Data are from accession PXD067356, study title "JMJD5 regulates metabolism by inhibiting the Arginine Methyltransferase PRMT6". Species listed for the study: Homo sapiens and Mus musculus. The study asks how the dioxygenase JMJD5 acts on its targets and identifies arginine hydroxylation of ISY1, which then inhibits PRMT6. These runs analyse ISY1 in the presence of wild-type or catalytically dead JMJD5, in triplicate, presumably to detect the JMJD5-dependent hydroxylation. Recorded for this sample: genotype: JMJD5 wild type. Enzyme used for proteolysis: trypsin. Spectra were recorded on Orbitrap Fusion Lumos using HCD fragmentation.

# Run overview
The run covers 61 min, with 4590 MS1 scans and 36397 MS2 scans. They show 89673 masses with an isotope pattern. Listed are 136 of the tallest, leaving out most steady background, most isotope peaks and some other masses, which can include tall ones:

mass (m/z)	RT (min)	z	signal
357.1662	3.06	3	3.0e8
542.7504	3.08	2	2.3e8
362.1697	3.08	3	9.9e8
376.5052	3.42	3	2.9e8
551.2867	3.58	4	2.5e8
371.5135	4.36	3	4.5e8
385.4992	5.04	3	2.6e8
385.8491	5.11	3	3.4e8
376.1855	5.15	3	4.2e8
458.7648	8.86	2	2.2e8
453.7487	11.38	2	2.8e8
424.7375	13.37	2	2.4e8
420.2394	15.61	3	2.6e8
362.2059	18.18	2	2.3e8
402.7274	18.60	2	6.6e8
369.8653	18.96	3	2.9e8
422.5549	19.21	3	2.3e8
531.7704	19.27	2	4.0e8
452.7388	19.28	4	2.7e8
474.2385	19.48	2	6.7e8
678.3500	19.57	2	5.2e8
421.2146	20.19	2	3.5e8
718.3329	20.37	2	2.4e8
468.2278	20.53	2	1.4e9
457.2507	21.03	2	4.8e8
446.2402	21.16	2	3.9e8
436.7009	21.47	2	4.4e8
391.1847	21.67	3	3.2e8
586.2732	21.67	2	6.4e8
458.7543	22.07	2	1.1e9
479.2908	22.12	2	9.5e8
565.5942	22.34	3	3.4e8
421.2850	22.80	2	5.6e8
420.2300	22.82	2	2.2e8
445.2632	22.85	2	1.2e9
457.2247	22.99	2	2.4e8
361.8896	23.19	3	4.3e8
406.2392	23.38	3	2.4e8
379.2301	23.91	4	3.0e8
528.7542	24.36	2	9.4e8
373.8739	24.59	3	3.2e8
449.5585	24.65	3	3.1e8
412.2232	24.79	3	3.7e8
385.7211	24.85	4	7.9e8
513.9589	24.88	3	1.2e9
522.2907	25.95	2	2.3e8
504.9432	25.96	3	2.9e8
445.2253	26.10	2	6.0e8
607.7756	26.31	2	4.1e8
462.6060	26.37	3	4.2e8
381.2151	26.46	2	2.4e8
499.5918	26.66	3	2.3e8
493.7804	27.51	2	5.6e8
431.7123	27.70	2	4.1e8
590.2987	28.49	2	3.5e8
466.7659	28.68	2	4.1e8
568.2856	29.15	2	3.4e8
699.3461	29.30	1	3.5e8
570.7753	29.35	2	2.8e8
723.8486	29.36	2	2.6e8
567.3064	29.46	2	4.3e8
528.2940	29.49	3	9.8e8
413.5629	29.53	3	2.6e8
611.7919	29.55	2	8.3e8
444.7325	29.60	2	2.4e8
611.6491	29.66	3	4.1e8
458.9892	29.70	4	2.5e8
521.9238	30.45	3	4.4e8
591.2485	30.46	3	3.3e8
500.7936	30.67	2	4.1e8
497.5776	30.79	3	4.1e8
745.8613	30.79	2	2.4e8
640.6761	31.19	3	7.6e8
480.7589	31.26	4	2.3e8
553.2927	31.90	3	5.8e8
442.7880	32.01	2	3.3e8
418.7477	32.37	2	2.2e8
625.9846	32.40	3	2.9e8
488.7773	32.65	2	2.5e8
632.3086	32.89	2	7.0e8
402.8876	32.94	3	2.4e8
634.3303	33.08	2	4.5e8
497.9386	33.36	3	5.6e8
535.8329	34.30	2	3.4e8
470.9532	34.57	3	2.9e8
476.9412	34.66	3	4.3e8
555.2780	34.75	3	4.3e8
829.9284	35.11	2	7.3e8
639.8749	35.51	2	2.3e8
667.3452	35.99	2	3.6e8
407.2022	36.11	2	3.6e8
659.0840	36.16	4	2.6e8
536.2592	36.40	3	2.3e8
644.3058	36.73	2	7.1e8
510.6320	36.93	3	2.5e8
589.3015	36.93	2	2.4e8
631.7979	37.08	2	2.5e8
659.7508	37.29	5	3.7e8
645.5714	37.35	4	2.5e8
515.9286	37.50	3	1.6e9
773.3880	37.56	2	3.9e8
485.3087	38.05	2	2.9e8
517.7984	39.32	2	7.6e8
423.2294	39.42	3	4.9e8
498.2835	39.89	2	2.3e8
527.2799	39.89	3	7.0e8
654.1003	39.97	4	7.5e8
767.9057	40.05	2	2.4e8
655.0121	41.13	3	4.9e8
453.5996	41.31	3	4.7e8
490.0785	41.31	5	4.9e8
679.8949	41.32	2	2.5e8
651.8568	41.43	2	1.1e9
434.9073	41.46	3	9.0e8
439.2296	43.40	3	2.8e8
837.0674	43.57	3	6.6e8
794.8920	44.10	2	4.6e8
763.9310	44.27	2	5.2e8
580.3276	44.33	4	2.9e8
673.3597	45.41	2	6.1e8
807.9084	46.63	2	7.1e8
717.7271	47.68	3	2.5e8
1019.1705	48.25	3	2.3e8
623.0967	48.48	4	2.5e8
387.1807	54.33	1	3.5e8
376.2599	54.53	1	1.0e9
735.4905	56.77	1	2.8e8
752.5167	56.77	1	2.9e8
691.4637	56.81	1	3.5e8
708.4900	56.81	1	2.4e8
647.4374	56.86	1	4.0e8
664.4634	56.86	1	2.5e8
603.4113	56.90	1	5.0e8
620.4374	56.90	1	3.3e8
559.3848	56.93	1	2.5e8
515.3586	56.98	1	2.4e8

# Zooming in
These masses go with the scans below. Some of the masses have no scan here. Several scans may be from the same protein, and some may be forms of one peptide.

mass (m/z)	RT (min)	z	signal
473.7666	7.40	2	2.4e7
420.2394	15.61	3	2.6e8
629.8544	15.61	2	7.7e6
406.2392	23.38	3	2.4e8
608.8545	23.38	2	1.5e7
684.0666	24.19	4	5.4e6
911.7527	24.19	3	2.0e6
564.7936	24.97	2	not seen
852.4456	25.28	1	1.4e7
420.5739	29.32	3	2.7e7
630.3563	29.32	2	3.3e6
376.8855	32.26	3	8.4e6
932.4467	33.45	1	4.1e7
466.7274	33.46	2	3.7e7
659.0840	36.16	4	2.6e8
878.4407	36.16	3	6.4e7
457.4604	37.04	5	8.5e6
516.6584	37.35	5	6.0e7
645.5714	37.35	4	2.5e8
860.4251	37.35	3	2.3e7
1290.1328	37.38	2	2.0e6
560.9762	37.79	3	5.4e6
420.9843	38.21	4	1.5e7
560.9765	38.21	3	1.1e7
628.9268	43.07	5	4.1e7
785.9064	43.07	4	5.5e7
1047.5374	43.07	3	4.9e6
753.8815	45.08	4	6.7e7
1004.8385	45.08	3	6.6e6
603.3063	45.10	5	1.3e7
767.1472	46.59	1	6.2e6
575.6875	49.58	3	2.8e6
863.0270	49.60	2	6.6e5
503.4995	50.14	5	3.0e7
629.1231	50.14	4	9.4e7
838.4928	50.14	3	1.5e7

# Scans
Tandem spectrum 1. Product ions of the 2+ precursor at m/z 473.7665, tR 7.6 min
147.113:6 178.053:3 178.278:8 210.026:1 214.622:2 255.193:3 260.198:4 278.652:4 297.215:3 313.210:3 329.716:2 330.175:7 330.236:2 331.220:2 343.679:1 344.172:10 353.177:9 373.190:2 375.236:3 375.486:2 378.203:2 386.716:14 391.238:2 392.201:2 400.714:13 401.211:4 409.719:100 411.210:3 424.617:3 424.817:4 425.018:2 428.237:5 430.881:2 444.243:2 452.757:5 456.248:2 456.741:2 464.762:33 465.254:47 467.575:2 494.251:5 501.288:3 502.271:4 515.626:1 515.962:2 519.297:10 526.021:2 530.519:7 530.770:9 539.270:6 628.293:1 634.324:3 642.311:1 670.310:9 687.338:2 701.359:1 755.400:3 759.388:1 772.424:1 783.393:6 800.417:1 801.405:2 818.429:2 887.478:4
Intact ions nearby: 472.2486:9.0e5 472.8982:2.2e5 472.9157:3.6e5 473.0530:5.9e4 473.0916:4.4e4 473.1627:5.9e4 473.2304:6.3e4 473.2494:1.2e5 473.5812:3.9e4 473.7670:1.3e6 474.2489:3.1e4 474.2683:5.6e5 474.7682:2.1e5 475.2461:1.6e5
Matches:
- RRDQMIK, near certain
Protein: RNA-binding protein 25 (RBM25, P49756)
Peaks accounted for: 147.11 y1 | 260.20 y2 | 391.24 y3 | 519.30 y4 | 634.32 y5 | 313.21 b2 | 428.24 b3 | 278.65 b4++ | 687.34 b5 | 344.17 b5++ | 800.42 b6 | 400.71 b6++ | 501.29 y4-H2O | 502.27 y4-NH3 | 411.21 b3-NH3 | 539.27 b4-NH3 | 670.31 b5-NH3 | 783.39 b6-NH3 | 392.20 b6-NH3++ | 772.42 a6 | 464.76 p-H2O++ | 465.25 p-NH3++ | 373.19 internal-QMI

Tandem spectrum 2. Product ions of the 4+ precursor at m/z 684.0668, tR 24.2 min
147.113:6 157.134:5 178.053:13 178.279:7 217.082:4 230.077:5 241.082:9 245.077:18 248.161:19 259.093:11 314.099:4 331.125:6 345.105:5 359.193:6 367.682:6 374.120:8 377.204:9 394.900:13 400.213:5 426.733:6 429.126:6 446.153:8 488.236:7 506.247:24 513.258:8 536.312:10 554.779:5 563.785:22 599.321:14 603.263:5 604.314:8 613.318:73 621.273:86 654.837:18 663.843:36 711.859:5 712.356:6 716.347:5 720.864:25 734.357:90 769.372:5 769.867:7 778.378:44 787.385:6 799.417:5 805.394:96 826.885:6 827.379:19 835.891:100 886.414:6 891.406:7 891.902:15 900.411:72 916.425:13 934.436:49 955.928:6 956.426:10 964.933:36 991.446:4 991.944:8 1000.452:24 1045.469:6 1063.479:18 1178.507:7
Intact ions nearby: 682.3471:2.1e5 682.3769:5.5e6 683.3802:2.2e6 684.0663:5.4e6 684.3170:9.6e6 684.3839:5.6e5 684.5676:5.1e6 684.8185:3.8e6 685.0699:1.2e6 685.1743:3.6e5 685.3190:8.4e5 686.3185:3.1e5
Matches:
- KASNGNARPETVTNDDEEALDEETK, near certain
Protein: RNA-binding protein 25 (RBM25, P49756)
Peaks accounted for: 147.11 y1 | 248.16 y2 | 377.20 y3 | 506.25 y4 | 621.27 y5 | 734.36 y6 | 367.68 y6++ | 805.39 y7 | 934.44 y8 | 1063.48 y9 | 1178.51 y10 | 799.42 b8 | 400.21 b8++ | 513.26 b10++ | 563.79 b11++ | 613.32 b12++ | 663.84 b13++ | 720.86 b14++ | 778.38 b15++ | 835.89 b16++ | 900.41 b17++ | 964.93 b18++ | 1000.45 b19++ | 359.19 y3-H2O | 488.24 y4-H2O | 603.26 y5-H2O | 716.35 y6-H2O | 787.39 y7-H2O | 916.43 y8-H2O | 1045.47 y9-H2O | 554.78 b11-H2O++ | 604.31 b12-H2O++ | 654.84 b13-H2O++ | 711.86 b14-H2O++ | 712.36 b14-NH3++ | 769.37 b15-H2O++ | 769.87 b15-NH3++ | 826.89 b16-H2O++ | 827.38 b16-NH3++ | 891.41 b17-H2O++ | 891.90 b17-NH3++ | 955.93 b18-H2O++ | 956.43 b18-NH3++ | 991.45 b19-H2O++ | 991.94 b19-NH3++ | 217.08 internal-DE-CO | 230.08 internal-ND | 241.08 internal-EE-H2O | 245.08 internal-DE | 259.09 internal-EE | 331.13 internal-TND | 345.11 internal-NDD | 374.12 internal-DEE | 446.15 internal-TNDD

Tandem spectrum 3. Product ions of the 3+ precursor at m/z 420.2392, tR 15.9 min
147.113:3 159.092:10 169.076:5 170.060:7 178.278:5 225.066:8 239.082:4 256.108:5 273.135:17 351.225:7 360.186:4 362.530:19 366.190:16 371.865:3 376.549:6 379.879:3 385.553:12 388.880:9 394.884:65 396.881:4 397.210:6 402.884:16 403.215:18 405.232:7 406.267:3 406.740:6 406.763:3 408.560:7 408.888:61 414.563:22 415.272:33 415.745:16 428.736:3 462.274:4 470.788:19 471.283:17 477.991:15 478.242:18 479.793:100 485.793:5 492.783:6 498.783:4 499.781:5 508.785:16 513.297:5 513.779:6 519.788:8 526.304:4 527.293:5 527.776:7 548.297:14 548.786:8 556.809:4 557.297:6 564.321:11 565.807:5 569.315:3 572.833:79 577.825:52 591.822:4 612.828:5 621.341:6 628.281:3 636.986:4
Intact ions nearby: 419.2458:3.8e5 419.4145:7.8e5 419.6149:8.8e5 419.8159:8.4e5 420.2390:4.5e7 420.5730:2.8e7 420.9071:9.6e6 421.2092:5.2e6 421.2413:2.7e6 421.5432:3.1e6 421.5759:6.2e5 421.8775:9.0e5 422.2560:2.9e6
Matches:
- NWEIRERKK, very likely
Protein: RNA-binding protein 25 (RBM25, P49756)
Peaks accounted for: 147.11 y1 | 415.27 y6++ | 479.79 y7++ | 572.83 y8++ | 406.27 y6-H2O++ | 406.76 y6-NH3++ | 470.79 y7-H2O++ | 471.28 y7-NH3++ | 564.32 y8-NH3++ | 273.14 a2 | 414.56 p-NH3+++ | 159.09 imm(W)

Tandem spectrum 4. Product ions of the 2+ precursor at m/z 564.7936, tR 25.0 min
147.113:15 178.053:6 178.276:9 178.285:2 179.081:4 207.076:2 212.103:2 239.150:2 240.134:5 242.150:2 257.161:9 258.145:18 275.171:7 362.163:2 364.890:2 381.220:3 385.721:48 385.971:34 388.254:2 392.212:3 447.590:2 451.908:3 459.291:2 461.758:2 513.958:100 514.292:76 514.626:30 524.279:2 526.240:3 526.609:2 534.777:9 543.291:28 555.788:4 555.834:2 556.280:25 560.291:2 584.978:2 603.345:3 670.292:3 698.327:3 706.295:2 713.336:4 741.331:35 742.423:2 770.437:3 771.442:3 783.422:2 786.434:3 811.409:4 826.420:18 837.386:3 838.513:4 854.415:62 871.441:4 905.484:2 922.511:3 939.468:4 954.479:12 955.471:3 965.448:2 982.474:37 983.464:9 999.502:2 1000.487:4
Matches:
- (carb)-YYRGSALQK, very likely
Protein: RNA-binding protein 25 (RBM25, P49756)
Peaks accounted for: 147.11 y1 | 275.17 y2 | 388.25 y3 | 459.29 y4 | 603.35 y6 | 922.51 y8 | 461.76 y8++ | 207.08 b1 | 526.24 b3 | 670.29 b5 | 741.33 b6 | 854.42 b7 | 982.47 b8 | 257.16 y2-H2O | 258.15 y2-NH3 | 742.42 y7-NH3 | 905.48 y8-NH3 | 362.16 b6-H2O++ | 837.39 b7-NH3 | 965.45 b8-NH3 | 179.08 a1 | 713.34 a6 | 826.42 a7 | 954.48 a8 | 555.79 p-H2O++ | 556.28 p-NH3++

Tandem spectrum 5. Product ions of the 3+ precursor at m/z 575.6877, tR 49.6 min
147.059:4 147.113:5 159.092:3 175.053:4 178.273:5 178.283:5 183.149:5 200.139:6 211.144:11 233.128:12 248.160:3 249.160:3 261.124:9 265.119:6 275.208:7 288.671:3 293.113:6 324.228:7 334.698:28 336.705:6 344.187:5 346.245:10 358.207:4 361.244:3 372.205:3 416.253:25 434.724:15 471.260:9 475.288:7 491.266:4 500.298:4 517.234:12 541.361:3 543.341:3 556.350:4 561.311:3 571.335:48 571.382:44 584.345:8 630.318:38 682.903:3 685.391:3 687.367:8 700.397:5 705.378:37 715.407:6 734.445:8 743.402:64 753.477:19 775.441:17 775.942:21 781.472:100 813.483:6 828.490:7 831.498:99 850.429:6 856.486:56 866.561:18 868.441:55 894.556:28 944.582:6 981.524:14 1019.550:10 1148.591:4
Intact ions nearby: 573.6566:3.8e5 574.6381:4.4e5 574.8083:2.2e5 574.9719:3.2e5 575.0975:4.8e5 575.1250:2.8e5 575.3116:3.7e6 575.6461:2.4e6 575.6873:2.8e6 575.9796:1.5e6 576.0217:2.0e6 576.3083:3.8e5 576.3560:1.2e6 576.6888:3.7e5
Matches:
- RFPVAPLIPYPLITK, near certain
Protein: RNA-binding protein 25 (RBM25, P49756)
Peaks accounted for: 147.11 y1 | 248.16 y2 | 361.24 y3 | 571.38 y5 | 734.45 y6 | 831.50 y7 | 416.25 y7++ | 944.58 y8 | 500.30 b4 | 571.34 b5 | 334.70 b6++ | 781.47 b7 | 894.56 b8 | 682.90 b12++ | 813.48 y7-H2O | 543.34 a5 | 753.48 a7 | 866.56 a8 | 183.15 internal-PL-CO | 211.14 internal-PL | 233.13 internal-PY-CO | 261.12 internal-PY | 324.23 internal-PLI | 471.26 internal-IPYP | 584.35 internal-PLIPY | 685.39 internal-PYPLIT

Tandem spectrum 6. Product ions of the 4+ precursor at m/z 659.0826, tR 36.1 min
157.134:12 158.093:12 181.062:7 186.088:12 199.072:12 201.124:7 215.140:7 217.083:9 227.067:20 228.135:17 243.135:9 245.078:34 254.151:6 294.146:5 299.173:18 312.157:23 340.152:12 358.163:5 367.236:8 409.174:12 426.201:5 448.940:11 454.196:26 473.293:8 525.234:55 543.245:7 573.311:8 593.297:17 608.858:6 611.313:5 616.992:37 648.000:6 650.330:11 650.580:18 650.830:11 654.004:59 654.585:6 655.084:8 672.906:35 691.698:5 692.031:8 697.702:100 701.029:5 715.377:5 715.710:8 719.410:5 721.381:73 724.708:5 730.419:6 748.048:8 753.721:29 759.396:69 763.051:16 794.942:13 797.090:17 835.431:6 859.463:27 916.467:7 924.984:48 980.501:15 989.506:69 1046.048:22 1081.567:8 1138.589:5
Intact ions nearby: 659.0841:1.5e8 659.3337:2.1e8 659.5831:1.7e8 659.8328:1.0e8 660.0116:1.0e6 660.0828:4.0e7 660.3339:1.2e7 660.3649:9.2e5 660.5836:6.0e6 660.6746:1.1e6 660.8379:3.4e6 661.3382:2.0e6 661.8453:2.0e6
Matches:
- EDINAIEMEEDKRDLISREISK, near certain
Protein: RNA-binding protein 25 (RBM25, P49756)
Peaks accounted for: 719.41 y6 | 473.29 y8++ | 608.86 y10++ | 672.91 y11++ | 448.94 y11+++ | 730.42 y12++ | 794.94 y13++ | 859.46 y14++ | 573.31 y14+++ | 924.98 y15++ | 616.99 y15+++ | 989.51 y16++ | 1046.05 y17++ | 697.70 y17+++ | 1081.57 y18++ | 721.38 y18+++ | 1138.59 y19++ | 759.40 y19+++ | 797.09 y20+++ | 835.43 y21+++ | 245.08 b2 | 358.16 b3 | 543.25 b5 | 916.47 y15-NH3++ | 980.50 y16-H2O++ | 227.07 b2-H2O | 340.15 b3-H2O | 454.20 b4-H2O | 525.23 b5-H2O | 217.08 a2 | 654.59 p-H2O++++ | 158.09 internal-NA-CO | 186.09 internal-NA | 201.12 internal-IS | 215.14 internal-IE-CO | 228.14 internal-IN | 243.14 internal-IE | 299.17 internal-INA

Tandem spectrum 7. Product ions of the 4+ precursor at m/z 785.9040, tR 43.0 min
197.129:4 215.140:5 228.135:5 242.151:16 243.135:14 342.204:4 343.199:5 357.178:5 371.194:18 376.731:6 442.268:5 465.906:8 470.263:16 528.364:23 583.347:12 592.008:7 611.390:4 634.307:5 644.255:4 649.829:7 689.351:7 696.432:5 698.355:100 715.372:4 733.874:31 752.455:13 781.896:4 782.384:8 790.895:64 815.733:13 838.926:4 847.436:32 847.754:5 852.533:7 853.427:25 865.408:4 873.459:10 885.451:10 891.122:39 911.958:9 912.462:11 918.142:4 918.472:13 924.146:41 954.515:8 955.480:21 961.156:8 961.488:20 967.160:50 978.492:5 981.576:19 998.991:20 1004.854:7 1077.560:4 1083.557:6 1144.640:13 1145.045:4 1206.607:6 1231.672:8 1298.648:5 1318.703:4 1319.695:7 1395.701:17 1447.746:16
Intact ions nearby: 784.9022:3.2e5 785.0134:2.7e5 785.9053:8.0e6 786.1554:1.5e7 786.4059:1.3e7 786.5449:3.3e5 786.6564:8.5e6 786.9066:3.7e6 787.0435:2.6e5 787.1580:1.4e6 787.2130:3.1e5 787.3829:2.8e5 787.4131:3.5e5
Matches:
- GAIEVLIREYSSELNAPSQESDSHPRKK, near certain
Protein: RNA-binding protein 25 (RBM25, P49756)
Peaks accounted for: 528.36 y4 | 752.46 y6 | 376.73 y6++ | 954.52 y8 | 1083.56 y9 | 1298.65 y11 | 649.83 y11++ | 1395.70 y12 | 698.36 y12++ | 465.91 y12+++ | 733.87 y13++ | 790.90 y14++ | 847.44 y15++ | 911.96 y16++ | 955.48 y17++ | 998.99 y18++ | 1145.05 y20++ | 815.73 y21+++ | 853.43 y22+++ | 891.12 y23+++ | 924.15 y24+++ | 967.16 y25+++ | 1004.85 y26+++ | 242.15 b3 | 371.19 b4 | 470.26 b5 | 583.35 b6 | 696.43 b7 | 852.53 b8 | 981.58 b9 | 1144.64 b10 | 1231.67 b11 | 1318.70 b12 | 1447.75 b13 | 873.46 b16++ | 689.35 y12-H2O++ | 781.90 y14-H2O++ | 782.38 y14-NH3++ | 838.93 y15-NH3++ | 715.37 b13-H2O++ | 343.20 a4 | 442.27 a5 | 215.14 internal-IE-CO | 228.14 internal-LN | 243.14 internal-IE | 342.20 internal-IEV | 357.18 internal-ELN | 644.26 internal-PSQESD | 912.46 y16++ M+1

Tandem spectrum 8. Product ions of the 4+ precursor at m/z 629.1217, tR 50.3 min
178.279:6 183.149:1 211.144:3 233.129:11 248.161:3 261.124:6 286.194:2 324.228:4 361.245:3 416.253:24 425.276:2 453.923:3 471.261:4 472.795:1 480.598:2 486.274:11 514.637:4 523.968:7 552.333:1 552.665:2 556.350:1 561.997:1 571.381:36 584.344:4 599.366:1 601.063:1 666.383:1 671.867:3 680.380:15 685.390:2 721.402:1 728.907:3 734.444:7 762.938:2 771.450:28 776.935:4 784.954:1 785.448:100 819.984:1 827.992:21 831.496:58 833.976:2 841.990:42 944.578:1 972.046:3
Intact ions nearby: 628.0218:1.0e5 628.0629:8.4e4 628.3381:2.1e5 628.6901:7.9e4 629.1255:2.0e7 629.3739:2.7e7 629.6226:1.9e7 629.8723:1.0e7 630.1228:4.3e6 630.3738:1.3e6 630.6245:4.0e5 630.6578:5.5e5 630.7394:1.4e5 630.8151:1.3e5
Against scan 5, this peptide measures about 788.42 Da heavier. The peaks in common include that scan's y2, y3, y5, y6, y7, y7++ and y8. Shifted by that mass, divided by the ion's charge: scan 5's b6++ to 728.91 (b12++ here).
Matches:
- KEDIFRRFPVAPLIPYPLITK, very likely
Protein: RNA-binding protein 25 (RBM25, P49756)
Peaks accounted for: 248.16 y2 | 361.25 y3 | 571.38 y5 | 286.19 y5++ | 734.44 y6 | 831.50 y7 | 416.25 y7++ | 944.58 y8 | 472.80 y8++ | 680.38 b11++ | 453.92 b11+++ | 728.91 b12++ | 486.27 b12+++ | 785.45 b13++ | 523.97 b13+++ | 841.99 b14++ | 972.05 b16++ | 671.87 b11-NH3++ | 776.94 b13-NH3++ | 183.15 internal-PL-CO | 211.14 internal-PL | 233.13 internal-PY-CO | 261.12 internal-PY | 324.23 internal-PLI | 425.28 internal-PLIT | 471.26 internal-IPYP | 584.34 internal-PLIPY | 685.39 internal-PYPLIT

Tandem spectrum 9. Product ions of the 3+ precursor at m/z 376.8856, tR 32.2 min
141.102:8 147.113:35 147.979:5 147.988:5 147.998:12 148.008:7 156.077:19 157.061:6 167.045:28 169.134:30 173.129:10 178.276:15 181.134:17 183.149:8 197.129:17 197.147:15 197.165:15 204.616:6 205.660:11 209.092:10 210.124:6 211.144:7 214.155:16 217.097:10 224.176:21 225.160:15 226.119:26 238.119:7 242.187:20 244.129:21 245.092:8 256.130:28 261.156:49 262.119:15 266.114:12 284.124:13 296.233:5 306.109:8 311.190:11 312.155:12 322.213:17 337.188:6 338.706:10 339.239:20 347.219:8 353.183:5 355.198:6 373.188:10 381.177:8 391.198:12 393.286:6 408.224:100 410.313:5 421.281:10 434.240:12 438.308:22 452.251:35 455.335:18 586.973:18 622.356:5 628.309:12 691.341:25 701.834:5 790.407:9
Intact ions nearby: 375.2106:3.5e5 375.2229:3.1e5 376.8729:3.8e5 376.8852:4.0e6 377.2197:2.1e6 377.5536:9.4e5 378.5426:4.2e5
Matches:
- KLPVDS(-h2o)VFNK, toss-up
- KLPVD(-h2o)SVFNK, long shot
The site of the modification is ambiguous.
Protein: RNA-binding protein 25 (RBM25, P49756)
Fragments explained for the leading candidate: 147.11 y1 | 261.16 y2 | 408.22 y3 | 204.62 y3++ | 691.34 y6 | 790.41 y7 | 242.19 b2 | 339.24 b3 | 438.31 b4 | 622.36 b6 | 244.13 y2-NH3 | 391.20 y3-NH3 | 224.18 b2-H2O | 225.16 b2-NH3 | 322.21 b3-NH3 | 421.28 b4-NH3 | 211.14 b4-NH3++ | 410.31 a4 | 169.13 internal-PV-CO | 197.13 internal-PV | 262.12 internal-FN | 266.11 internal-VDS(-h2o)-H2O | 284.12 internal-VDS(-h2o) | 312.16 internal-PVD | 381.18 internal-PVDS(-h2o)

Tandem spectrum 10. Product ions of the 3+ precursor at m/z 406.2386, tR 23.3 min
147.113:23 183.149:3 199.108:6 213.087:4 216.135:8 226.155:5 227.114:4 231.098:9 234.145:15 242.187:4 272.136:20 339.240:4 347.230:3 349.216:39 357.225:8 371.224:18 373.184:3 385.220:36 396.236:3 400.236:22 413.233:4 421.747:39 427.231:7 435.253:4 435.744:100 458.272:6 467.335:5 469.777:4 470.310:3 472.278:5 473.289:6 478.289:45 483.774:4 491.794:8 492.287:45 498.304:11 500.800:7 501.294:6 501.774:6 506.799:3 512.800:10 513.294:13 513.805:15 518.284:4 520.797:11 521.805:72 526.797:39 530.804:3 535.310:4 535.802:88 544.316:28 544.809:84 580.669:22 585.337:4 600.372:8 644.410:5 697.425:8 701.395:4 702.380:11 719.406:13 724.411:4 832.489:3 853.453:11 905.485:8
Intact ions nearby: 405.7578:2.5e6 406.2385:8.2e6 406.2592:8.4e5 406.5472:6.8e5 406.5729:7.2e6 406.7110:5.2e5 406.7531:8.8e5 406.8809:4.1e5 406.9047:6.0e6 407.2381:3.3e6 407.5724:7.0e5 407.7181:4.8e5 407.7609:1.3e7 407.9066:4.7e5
Matches:
- RDLISREISK, near certain
Protein: RNA-binding protein 25 (RBM25, P49756)
Peaks accounted for: 147.11 y1 | 234.15 y2 | 347.23 y3 | 719.41 y6 | 832.49 y7 | 473.29 y8++ | 530.80 y9++ | 272.14 b2 | 385.22 b3 | 498.30 b4 | 585.34 b5 | 371.22 b6++ | 435.74 b7++ | 492.29 b8++ | 535.80 b9++ | 216.14 y2-H2O | 701.40 y6-H2O | 702.38 y6-NH3 | 521.81 y9-H2O++ | 724.41 b6-NH3 | 853.45 b7-NH3 | 427.23 b7-NH3++ | 483.77 b8-NH3++ | 526.80 b9-H2O++ | 357.23 a3 | 470.31 a4 | 400.24 p-H2O+++ | 373.18 internal-SRE

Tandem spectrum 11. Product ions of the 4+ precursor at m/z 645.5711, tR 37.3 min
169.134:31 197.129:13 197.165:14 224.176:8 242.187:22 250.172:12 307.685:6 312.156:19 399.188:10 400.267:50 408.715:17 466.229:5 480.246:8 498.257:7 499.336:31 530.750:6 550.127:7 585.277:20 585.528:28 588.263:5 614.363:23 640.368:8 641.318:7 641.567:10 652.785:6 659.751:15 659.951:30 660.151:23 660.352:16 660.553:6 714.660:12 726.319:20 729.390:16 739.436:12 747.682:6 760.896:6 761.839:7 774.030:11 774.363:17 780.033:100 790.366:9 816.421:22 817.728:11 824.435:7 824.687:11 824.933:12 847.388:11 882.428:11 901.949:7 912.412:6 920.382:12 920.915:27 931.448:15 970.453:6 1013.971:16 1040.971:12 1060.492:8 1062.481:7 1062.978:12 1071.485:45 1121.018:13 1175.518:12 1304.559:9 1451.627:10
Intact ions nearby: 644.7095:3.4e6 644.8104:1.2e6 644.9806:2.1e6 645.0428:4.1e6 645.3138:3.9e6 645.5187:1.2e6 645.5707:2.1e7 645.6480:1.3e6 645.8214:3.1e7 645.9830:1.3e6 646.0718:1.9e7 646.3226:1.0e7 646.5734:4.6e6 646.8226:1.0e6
Matches:
- KLPVDSVFNKFEDEDSDDVPRK, near certain
Protein: RNA-binding protein 25 (RBM25, P49756)
Peaks accounted for: 400.27 y3 | 499.34 y4 | 250.17 y4++ | 614.36 y5 | 307.69 y5++ | 729.39 y6 | 816.42 y7 | 408.72 y7++ | 931.45 y8 | 466.23 y8++ | 1060.49 y9 | 530.75 y9++ | 1175.52 y10 | 588.26 y10++ | 1304.56 y11 | 652.79 y11++ | 1451.63 y12 | 726.32 y12++ | 790.37 y13++ | 847.39 y14++ | 920.92 y15++ | 970.45 y16++ | 1013.97 y17++ | 1071.49 y18++ | 714.66 y18+++ | 1121.02 y19++ | 747.68 y19+++ | 780.03 y20+++ | 585.28 y20++++ | 817.73 y21+++ | 242.19 b2 | 640.37 b6 | 739.44 b7 | 882.43 b15++ | 1040.97 b18++ | 912.41 y15-NH3++ | 1062.48 y18-H2O++ | 1062.98 y18-NH3++ | 224.18 b2-H2O | 641.32 p-NH3++++ | 169.13 internal-PV-CO | 197.13 internal-PV | 312.16 internal-PVD | 399.19 internal-PVDS | 498.26 internal-PVDSV | 585.53 y20++++ M+1 | 641.57 p-NH3++++ M+1

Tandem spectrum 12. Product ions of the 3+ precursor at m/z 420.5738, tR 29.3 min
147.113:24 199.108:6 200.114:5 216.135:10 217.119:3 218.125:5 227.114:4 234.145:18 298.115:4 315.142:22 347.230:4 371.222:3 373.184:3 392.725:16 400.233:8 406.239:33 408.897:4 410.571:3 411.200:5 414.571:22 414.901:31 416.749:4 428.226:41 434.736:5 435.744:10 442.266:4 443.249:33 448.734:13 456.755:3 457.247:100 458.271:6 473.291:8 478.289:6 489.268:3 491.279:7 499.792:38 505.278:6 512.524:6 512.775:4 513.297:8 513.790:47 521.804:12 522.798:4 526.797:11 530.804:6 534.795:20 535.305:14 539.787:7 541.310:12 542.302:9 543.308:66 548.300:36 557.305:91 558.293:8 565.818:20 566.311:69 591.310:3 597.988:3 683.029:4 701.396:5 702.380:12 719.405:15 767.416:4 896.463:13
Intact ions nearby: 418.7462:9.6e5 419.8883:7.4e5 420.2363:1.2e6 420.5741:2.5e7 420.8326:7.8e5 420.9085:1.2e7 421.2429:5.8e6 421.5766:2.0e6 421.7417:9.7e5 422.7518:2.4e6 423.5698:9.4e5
Compared with scan 10, the neutral mass is about 43.01 Da heavier. The peaks in common include scan 10's y1, y2, y3, y6, y8++ and y9++. Moved by the same mass, divided by the ion's charge: that scan's b2 to 315.14, b3 to 428.23, b4 to 541.31, b6++ to 392.73, b7++ to 457.25.
Matches:
- (carb)-RDLISREISK, very likely
Protein: RNA-binding protein 25 (RBM25, P49756)
Peaks accounted for: 147.11 y1 | 234.15 y2 | 347.23 y3 | 719.41 y6 | 416.75 y7++ | 473.29 y8++ | 530.80 y9++ | 200.11 b1 | 315.14 b2 | 428.23 b3 | 541.31 b4 | 392.73 b6++ | 457.25 b7++ | 513.79 b8++ | 557.31 b9++ | 216.14 y2-H2O | 217.12 y2-NH3 | 701.40 y6-H2O | 702.38 y6-NH3 | 521.80 y9-H2O++ | 298.12 b2-NH3 | 411.20 b3-NH3 | 767.42 b6-NH3 | 896.46 b7-NH3 | 448.73 b7-NH3++ | 505.28 b8-NH3++ | 548.30 b9-H2O++ | 400.23 a3 | 414.57 p-H2O+++ | 414.90 p-NH3+++ | 373.18 internal-SRE

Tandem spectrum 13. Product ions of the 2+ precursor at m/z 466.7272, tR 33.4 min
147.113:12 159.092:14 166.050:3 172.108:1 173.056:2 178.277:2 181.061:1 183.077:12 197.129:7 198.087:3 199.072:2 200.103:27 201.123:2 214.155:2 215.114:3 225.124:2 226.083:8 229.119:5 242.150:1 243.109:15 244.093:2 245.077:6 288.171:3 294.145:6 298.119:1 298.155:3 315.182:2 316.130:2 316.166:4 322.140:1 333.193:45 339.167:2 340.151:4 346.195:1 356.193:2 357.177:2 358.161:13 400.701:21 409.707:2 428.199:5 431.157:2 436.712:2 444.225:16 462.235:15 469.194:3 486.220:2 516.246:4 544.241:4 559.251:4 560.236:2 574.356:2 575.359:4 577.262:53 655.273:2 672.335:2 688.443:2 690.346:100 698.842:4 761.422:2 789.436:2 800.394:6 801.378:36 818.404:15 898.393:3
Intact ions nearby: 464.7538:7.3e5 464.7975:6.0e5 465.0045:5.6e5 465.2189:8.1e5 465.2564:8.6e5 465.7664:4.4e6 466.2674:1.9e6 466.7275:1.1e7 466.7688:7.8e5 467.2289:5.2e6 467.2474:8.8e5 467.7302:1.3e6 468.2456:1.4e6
Matches:
- (carb)-AQLDEWK, very likely
Protein: RNA-binding protein 25 (RBM25, P49756)
Peaks accounted for: 147.11 y1 | 333.19 y2 | 462.24 y3 | 577.26 y4 | 690.35 y5 | 818.40 y6 | 409.71 y6++ | 243.11 b2 | 356.19 b3 | 315.18 y2-H2O | 316.17 y2-NH3 | 444.23 y3-H2O | 559.25 y4-H2O | 560.24 y4-NH3 | 672.34 y5-H2O | 800.39 y6-H2O | 801.38 y6-NH3 | 400.70 y6-H2O++ | 226.08 b2-NH3 | 339.17 b3-NH3 | 215.11 a2 | 201.12 internal-LD-CO | 214.16 internal-QL-CO | 229.12 internal-LD | 242.15 internal-QL | 245.08 internal-DE | 298.12 internal-EW-H2O | 316.13 internal-EW | 340.15 internal-LDE-H2O | 357.18 internal-QLD | 358.16 internal-LDE | 431.16 internal-DEW | 486.22 internal-QLDE | 544.24 internal-LDEW | 159.09 imm(W)

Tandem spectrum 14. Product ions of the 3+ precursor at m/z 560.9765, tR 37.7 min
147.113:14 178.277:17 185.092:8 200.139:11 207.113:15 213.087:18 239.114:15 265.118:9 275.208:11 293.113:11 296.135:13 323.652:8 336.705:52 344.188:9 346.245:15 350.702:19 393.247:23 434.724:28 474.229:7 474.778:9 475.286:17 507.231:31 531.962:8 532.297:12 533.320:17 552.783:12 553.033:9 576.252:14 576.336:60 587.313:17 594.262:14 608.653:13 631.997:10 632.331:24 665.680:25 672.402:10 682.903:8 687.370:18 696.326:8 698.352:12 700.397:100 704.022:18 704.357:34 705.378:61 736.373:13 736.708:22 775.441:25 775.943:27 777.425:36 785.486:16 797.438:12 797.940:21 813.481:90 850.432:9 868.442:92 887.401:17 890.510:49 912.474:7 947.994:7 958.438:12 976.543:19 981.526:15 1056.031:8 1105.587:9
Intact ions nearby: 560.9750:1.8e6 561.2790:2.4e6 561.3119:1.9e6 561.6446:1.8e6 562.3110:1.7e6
Matches:
- MWRLLIYETEAKK, near certain
Protein: RNA-binding protein 25 (RBM25, P49756)
Peaks accounted for: 147.11 y1 | 275.21 y2 | 346.25 y3 | 475.29 y4 | 576.34 y5 | 705.38 y6 | 868.44 y7 | 434.72 y7++ | 981.53 y8 | 775.44 y12++ | 474.23 b3 | 587.31 b4 | 700.40 b5 | 350.70 b5++ | 813.48 b6 | 976.54 b7 | 1105.59 b8 | 687.37 y6-H2O | 344.19 y6-H2O++ | 850.43 y7-H2O | 672.40 a5 | 785.49 a6 | 200.14 internal-AK | 265.12 internal-YE-CO | 293.11 internal-YE | 775.94 y12++ M+1

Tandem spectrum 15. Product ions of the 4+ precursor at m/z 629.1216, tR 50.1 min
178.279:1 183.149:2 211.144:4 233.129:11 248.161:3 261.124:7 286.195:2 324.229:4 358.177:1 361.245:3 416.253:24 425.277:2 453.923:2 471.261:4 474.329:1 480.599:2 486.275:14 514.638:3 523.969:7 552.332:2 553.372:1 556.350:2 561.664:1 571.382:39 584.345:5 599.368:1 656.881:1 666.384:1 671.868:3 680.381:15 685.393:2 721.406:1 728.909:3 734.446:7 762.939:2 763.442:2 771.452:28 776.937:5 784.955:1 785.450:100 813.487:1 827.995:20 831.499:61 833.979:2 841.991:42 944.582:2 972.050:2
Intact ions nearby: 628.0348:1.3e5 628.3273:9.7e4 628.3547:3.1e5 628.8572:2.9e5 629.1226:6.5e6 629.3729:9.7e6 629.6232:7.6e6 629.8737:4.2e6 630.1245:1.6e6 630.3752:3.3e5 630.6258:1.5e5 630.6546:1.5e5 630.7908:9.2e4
Same precursor as scan 8 and at about the same time. Recurring here: scan 8's y2, y3, y5, y5++, y6, y7, y7++ and y8.
Matches:
- KEDIFRRFPVAPLIPYPLITK, very likely
Protein: RNA-binding protein 25 (RBM25, P49756)
Peaks accounted for: 248.16 y2 | 361.25 y3 | 474.33 y4 | 571.38 y5 | 286.20 y5++ | 734.45 y6 | 831.50 y7 | 416.25 y7++ | 944.58 y8 | 680.38 b11++ | 453.92 b11+++ | 728.91 b12++ | 486.28 b12+++ | 785.45 b13++ | 523.97 b13+++ | 841.99 b14++ | 561.66 b14+++ | 972.05 b16++ | 553.37 y5-H2O | 813.49 y7-H2O | 671.87 b11-NH3++ | 776.94 b13-NH3++ | 183.15 internal-PL-CO | 211.14 internal-PL | 233.13 internal-PY-CO | 261.12 internal-PY | 324.23 internal-PLI | 358.18 internal-PYP | 425.28 internal-PLIT | 471.26 internal-IPYP | 584.35 internal-PLIPY | 685.39 internal-PYPLIT

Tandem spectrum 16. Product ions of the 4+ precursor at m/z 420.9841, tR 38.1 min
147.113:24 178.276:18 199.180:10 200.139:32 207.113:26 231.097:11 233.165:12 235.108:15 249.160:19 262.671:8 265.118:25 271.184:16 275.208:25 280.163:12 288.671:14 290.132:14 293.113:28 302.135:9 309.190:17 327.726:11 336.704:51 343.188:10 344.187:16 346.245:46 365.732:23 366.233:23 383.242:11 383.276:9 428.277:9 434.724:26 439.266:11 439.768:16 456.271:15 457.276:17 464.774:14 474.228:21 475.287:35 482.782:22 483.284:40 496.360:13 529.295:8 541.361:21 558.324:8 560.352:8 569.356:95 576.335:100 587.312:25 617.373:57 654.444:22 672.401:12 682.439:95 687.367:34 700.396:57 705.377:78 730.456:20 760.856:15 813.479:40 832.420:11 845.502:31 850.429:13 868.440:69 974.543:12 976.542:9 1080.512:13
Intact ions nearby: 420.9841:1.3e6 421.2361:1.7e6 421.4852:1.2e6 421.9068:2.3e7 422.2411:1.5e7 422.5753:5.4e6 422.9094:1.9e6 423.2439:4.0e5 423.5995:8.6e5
The same neutral mass as scan 14, in a different charge state and at about the same time. Shared peaks include scan 14's y1, y2, y3, y4, y5, y6, y7 and y7++.
Matches:
- MWRLLIYETEAKK, near certain
Protein: RNA-binding protein 25 (RBM25, P49756)
Peaks accounted for: 147.11 y1 | 275.21 y2 | 346.25 y3 | 475.29 y4 | 576.34 y5 | 288.67 y5++ | 705.38 y6 | 868.44 y7 | 434.72 y7++ | 474.23 b3 | 587.31 b4 | 700.40 b5 | 813.48 b6 | 976.54 b7 | 457.28 y4-H2O | 558.32 y5-H2O | 687.37 y6-H2O | 344.19 y6-H2O++ | 850.43 y7-H2O | 290.13 a2 | 672.40 a5 | 200.14 internal-AK | 231.10 internal-ET | 265.12 internal-YE-CO | 293.11 internal-YE | 302.14 internal-TEA | 343.19 internal-WR | 383.28 internal-RLL | 456.27 internal-WRL | 496.36 internal-RLLI | 569.36 internal-WRLL

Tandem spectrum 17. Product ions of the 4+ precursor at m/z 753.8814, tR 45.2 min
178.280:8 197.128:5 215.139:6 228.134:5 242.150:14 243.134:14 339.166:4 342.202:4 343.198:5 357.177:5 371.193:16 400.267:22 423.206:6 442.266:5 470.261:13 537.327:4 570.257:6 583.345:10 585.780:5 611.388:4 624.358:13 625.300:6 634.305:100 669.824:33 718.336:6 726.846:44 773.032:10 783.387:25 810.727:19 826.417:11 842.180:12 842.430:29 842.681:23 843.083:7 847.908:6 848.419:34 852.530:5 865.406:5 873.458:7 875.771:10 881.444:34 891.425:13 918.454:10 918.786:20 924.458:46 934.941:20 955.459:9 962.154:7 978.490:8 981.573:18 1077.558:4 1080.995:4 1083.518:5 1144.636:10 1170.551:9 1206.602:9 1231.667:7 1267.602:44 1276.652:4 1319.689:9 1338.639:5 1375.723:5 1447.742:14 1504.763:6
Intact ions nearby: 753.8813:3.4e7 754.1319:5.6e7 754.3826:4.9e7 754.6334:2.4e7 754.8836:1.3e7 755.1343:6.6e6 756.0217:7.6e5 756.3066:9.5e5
Relative to scan 7, this peptide measures about 128.09 Da lighter. Recurring here: that scan's b5, b6, b8, b9, b10, b11, b13 and b16++. Shifted by that mass: that scan's y4 to 400.27 (y3 here), y6 to 624.36 (y5 here), y8 to 826.42 (y7 here), y9 to 955.46 (y8 here), y11 to 1170.55 (y10 here).
Matches:
- GAIEVLIREYSSELNAPSQESDSHPRK, near certain
Protein: RNA-binding protein 25 (RBM25, P49756)
Peaks accounted for: 400.27 y3 | 537.33 y4 | 624.36 y5 | 826.42 y7 | 955.46 y8 | 1083.52 y9 | 1170.55 y10 | 585.78 y10++ | 1267.60 y11 | 634.31 y11++ | 423.21 y11+++ | 1338.64 y12 | 669.82 y12++ | 726.85 y13++ | 783.39 y14++ | 847.91 y15++ | 891.43 y16++ | 934.94 y17++ | 1081.00 y19++ | 773.03 y20+++ | 810.73 y21+++ | 848.42 y22+++ | 881.44 y23+++ | 924.46 y24+++ | 962.15 y25+++ | 242.15 b3 | 371.19 b4 | 470.26 b5 | 583.35 b6 | 852.53 b8 | 981.57 b9 | 1144.64 b10 | 1231.67 b11 | 1447.74 b13 | 873.46 b16++ | 625.30 y11-H2O++ | 718.34 y13-NH3++ | 343.20 a4 | 442.27 a5 | 215.14 internal-IE-CO | 228.13 internal-LN | 243.13 internal-IE | 339.17 internal-ELN-H2O | 342.20 internal-IEV | 357.18 internal-ELN

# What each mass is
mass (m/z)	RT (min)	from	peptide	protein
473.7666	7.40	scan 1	RRDQMIK	RBM25
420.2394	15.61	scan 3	NWEIRERKK	RBM25
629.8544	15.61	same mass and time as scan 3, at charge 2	NWEIRERKK	RBM25
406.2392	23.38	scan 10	RDLISREISK	RBM25
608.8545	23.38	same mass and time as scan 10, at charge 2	RDLISREISK	RBM25
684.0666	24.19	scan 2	KASNGNARPETVTNDDEEALDEETK	RBM25
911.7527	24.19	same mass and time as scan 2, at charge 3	KASNGNARPETVTNDDEEALDEETK	RBM25
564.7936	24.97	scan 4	(carb)-YYRGSALQK	RBM25
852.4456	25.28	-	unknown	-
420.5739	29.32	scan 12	(carb)-RDLISREISK	RBM25
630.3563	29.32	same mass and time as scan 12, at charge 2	(carb)-RDLISREISK	RBM25
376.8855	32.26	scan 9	KLPVDS(-h2o)VFNK (site uncertain)	RBM25
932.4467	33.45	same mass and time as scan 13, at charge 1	(carb)-AQLDEWK	RBM25
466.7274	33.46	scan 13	(carb)-AQLDEWK	RBM25
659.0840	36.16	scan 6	EDINAIEMEEDKRDLISREISK	RBM25
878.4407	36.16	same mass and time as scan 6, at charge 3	EDINAIEMEEDKRDLISREISK	RBM25
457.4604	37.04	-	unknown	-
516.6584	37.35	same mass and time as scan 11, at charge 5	KLPVDSVFNKFEDEDSDDVPRK	RBM25
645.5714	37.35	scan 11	KLPVDSVFNKFEDEDSDDVPRK	RBM25
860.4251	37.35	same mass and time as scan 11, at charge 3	KLPVDSVFNKFEDEDSDDVPRK	RBM25
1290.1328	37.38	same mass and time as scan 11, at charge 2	KLPVDSVFNKFEDEDSDDVPRK	RBM25
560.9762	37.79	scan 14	MWRLLIYETEAKK	RBM25
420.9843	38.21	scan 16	MWRLLIYETEAKK	RBM25
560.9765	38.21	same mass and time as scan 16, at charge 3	MWRLLIYETEAKK	RBM25
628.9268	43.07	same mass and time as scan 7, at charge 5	GAIEVLIREYSSELNAPSQESDSHPRKK	RBM25
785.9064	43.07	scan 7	GAIEVLIREYSSELNAPSQESDSHPRKK	RBM25
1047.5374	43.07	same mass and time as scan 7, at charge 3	GAIEVLIREYSSELNAPSQESDSHPRKK	RBM25
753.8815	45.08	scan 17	GAIEVLIREYSSELNAPSQESDSHPRK	RBM25
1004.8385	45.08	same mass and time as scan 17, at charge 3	GAIEVLIREYSSELNAPSQESDSHPRK	RBM25
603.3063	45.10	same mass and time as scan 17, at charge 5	GAIEVLIREYSSELNAPSQESDSHPRK	RBM25
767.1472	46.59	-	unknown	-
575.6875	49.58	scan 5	RFPVAPLIPYPLITK	RBM25
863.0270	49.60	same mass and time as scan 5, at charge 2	RFPVAPLIPYPLITK	RBM25
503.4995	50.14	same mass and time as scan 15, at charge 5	KEDIFRRFPVAPLIPYPLITK	RBM25
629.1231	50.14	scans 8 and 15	KEDIFRRFPVAPLIPYPLITK	RBM25
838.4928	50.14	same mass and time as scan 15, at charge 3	KEDIFRRFPVAPLIPYPLITK	RBM25

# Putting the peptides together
- Scans 1, 2, 3, 4, 5, 6, 7, 8, 9, 10, 11, 12, 13, 14, 15, 16 and 17: 14 peptides of RNA-binding protein 25 (RBM25, P49756). These scans cover residues 167-173, 177-236, 241-283, 463-471, 512-520, 688-709 and 826-838 of its 843 residues.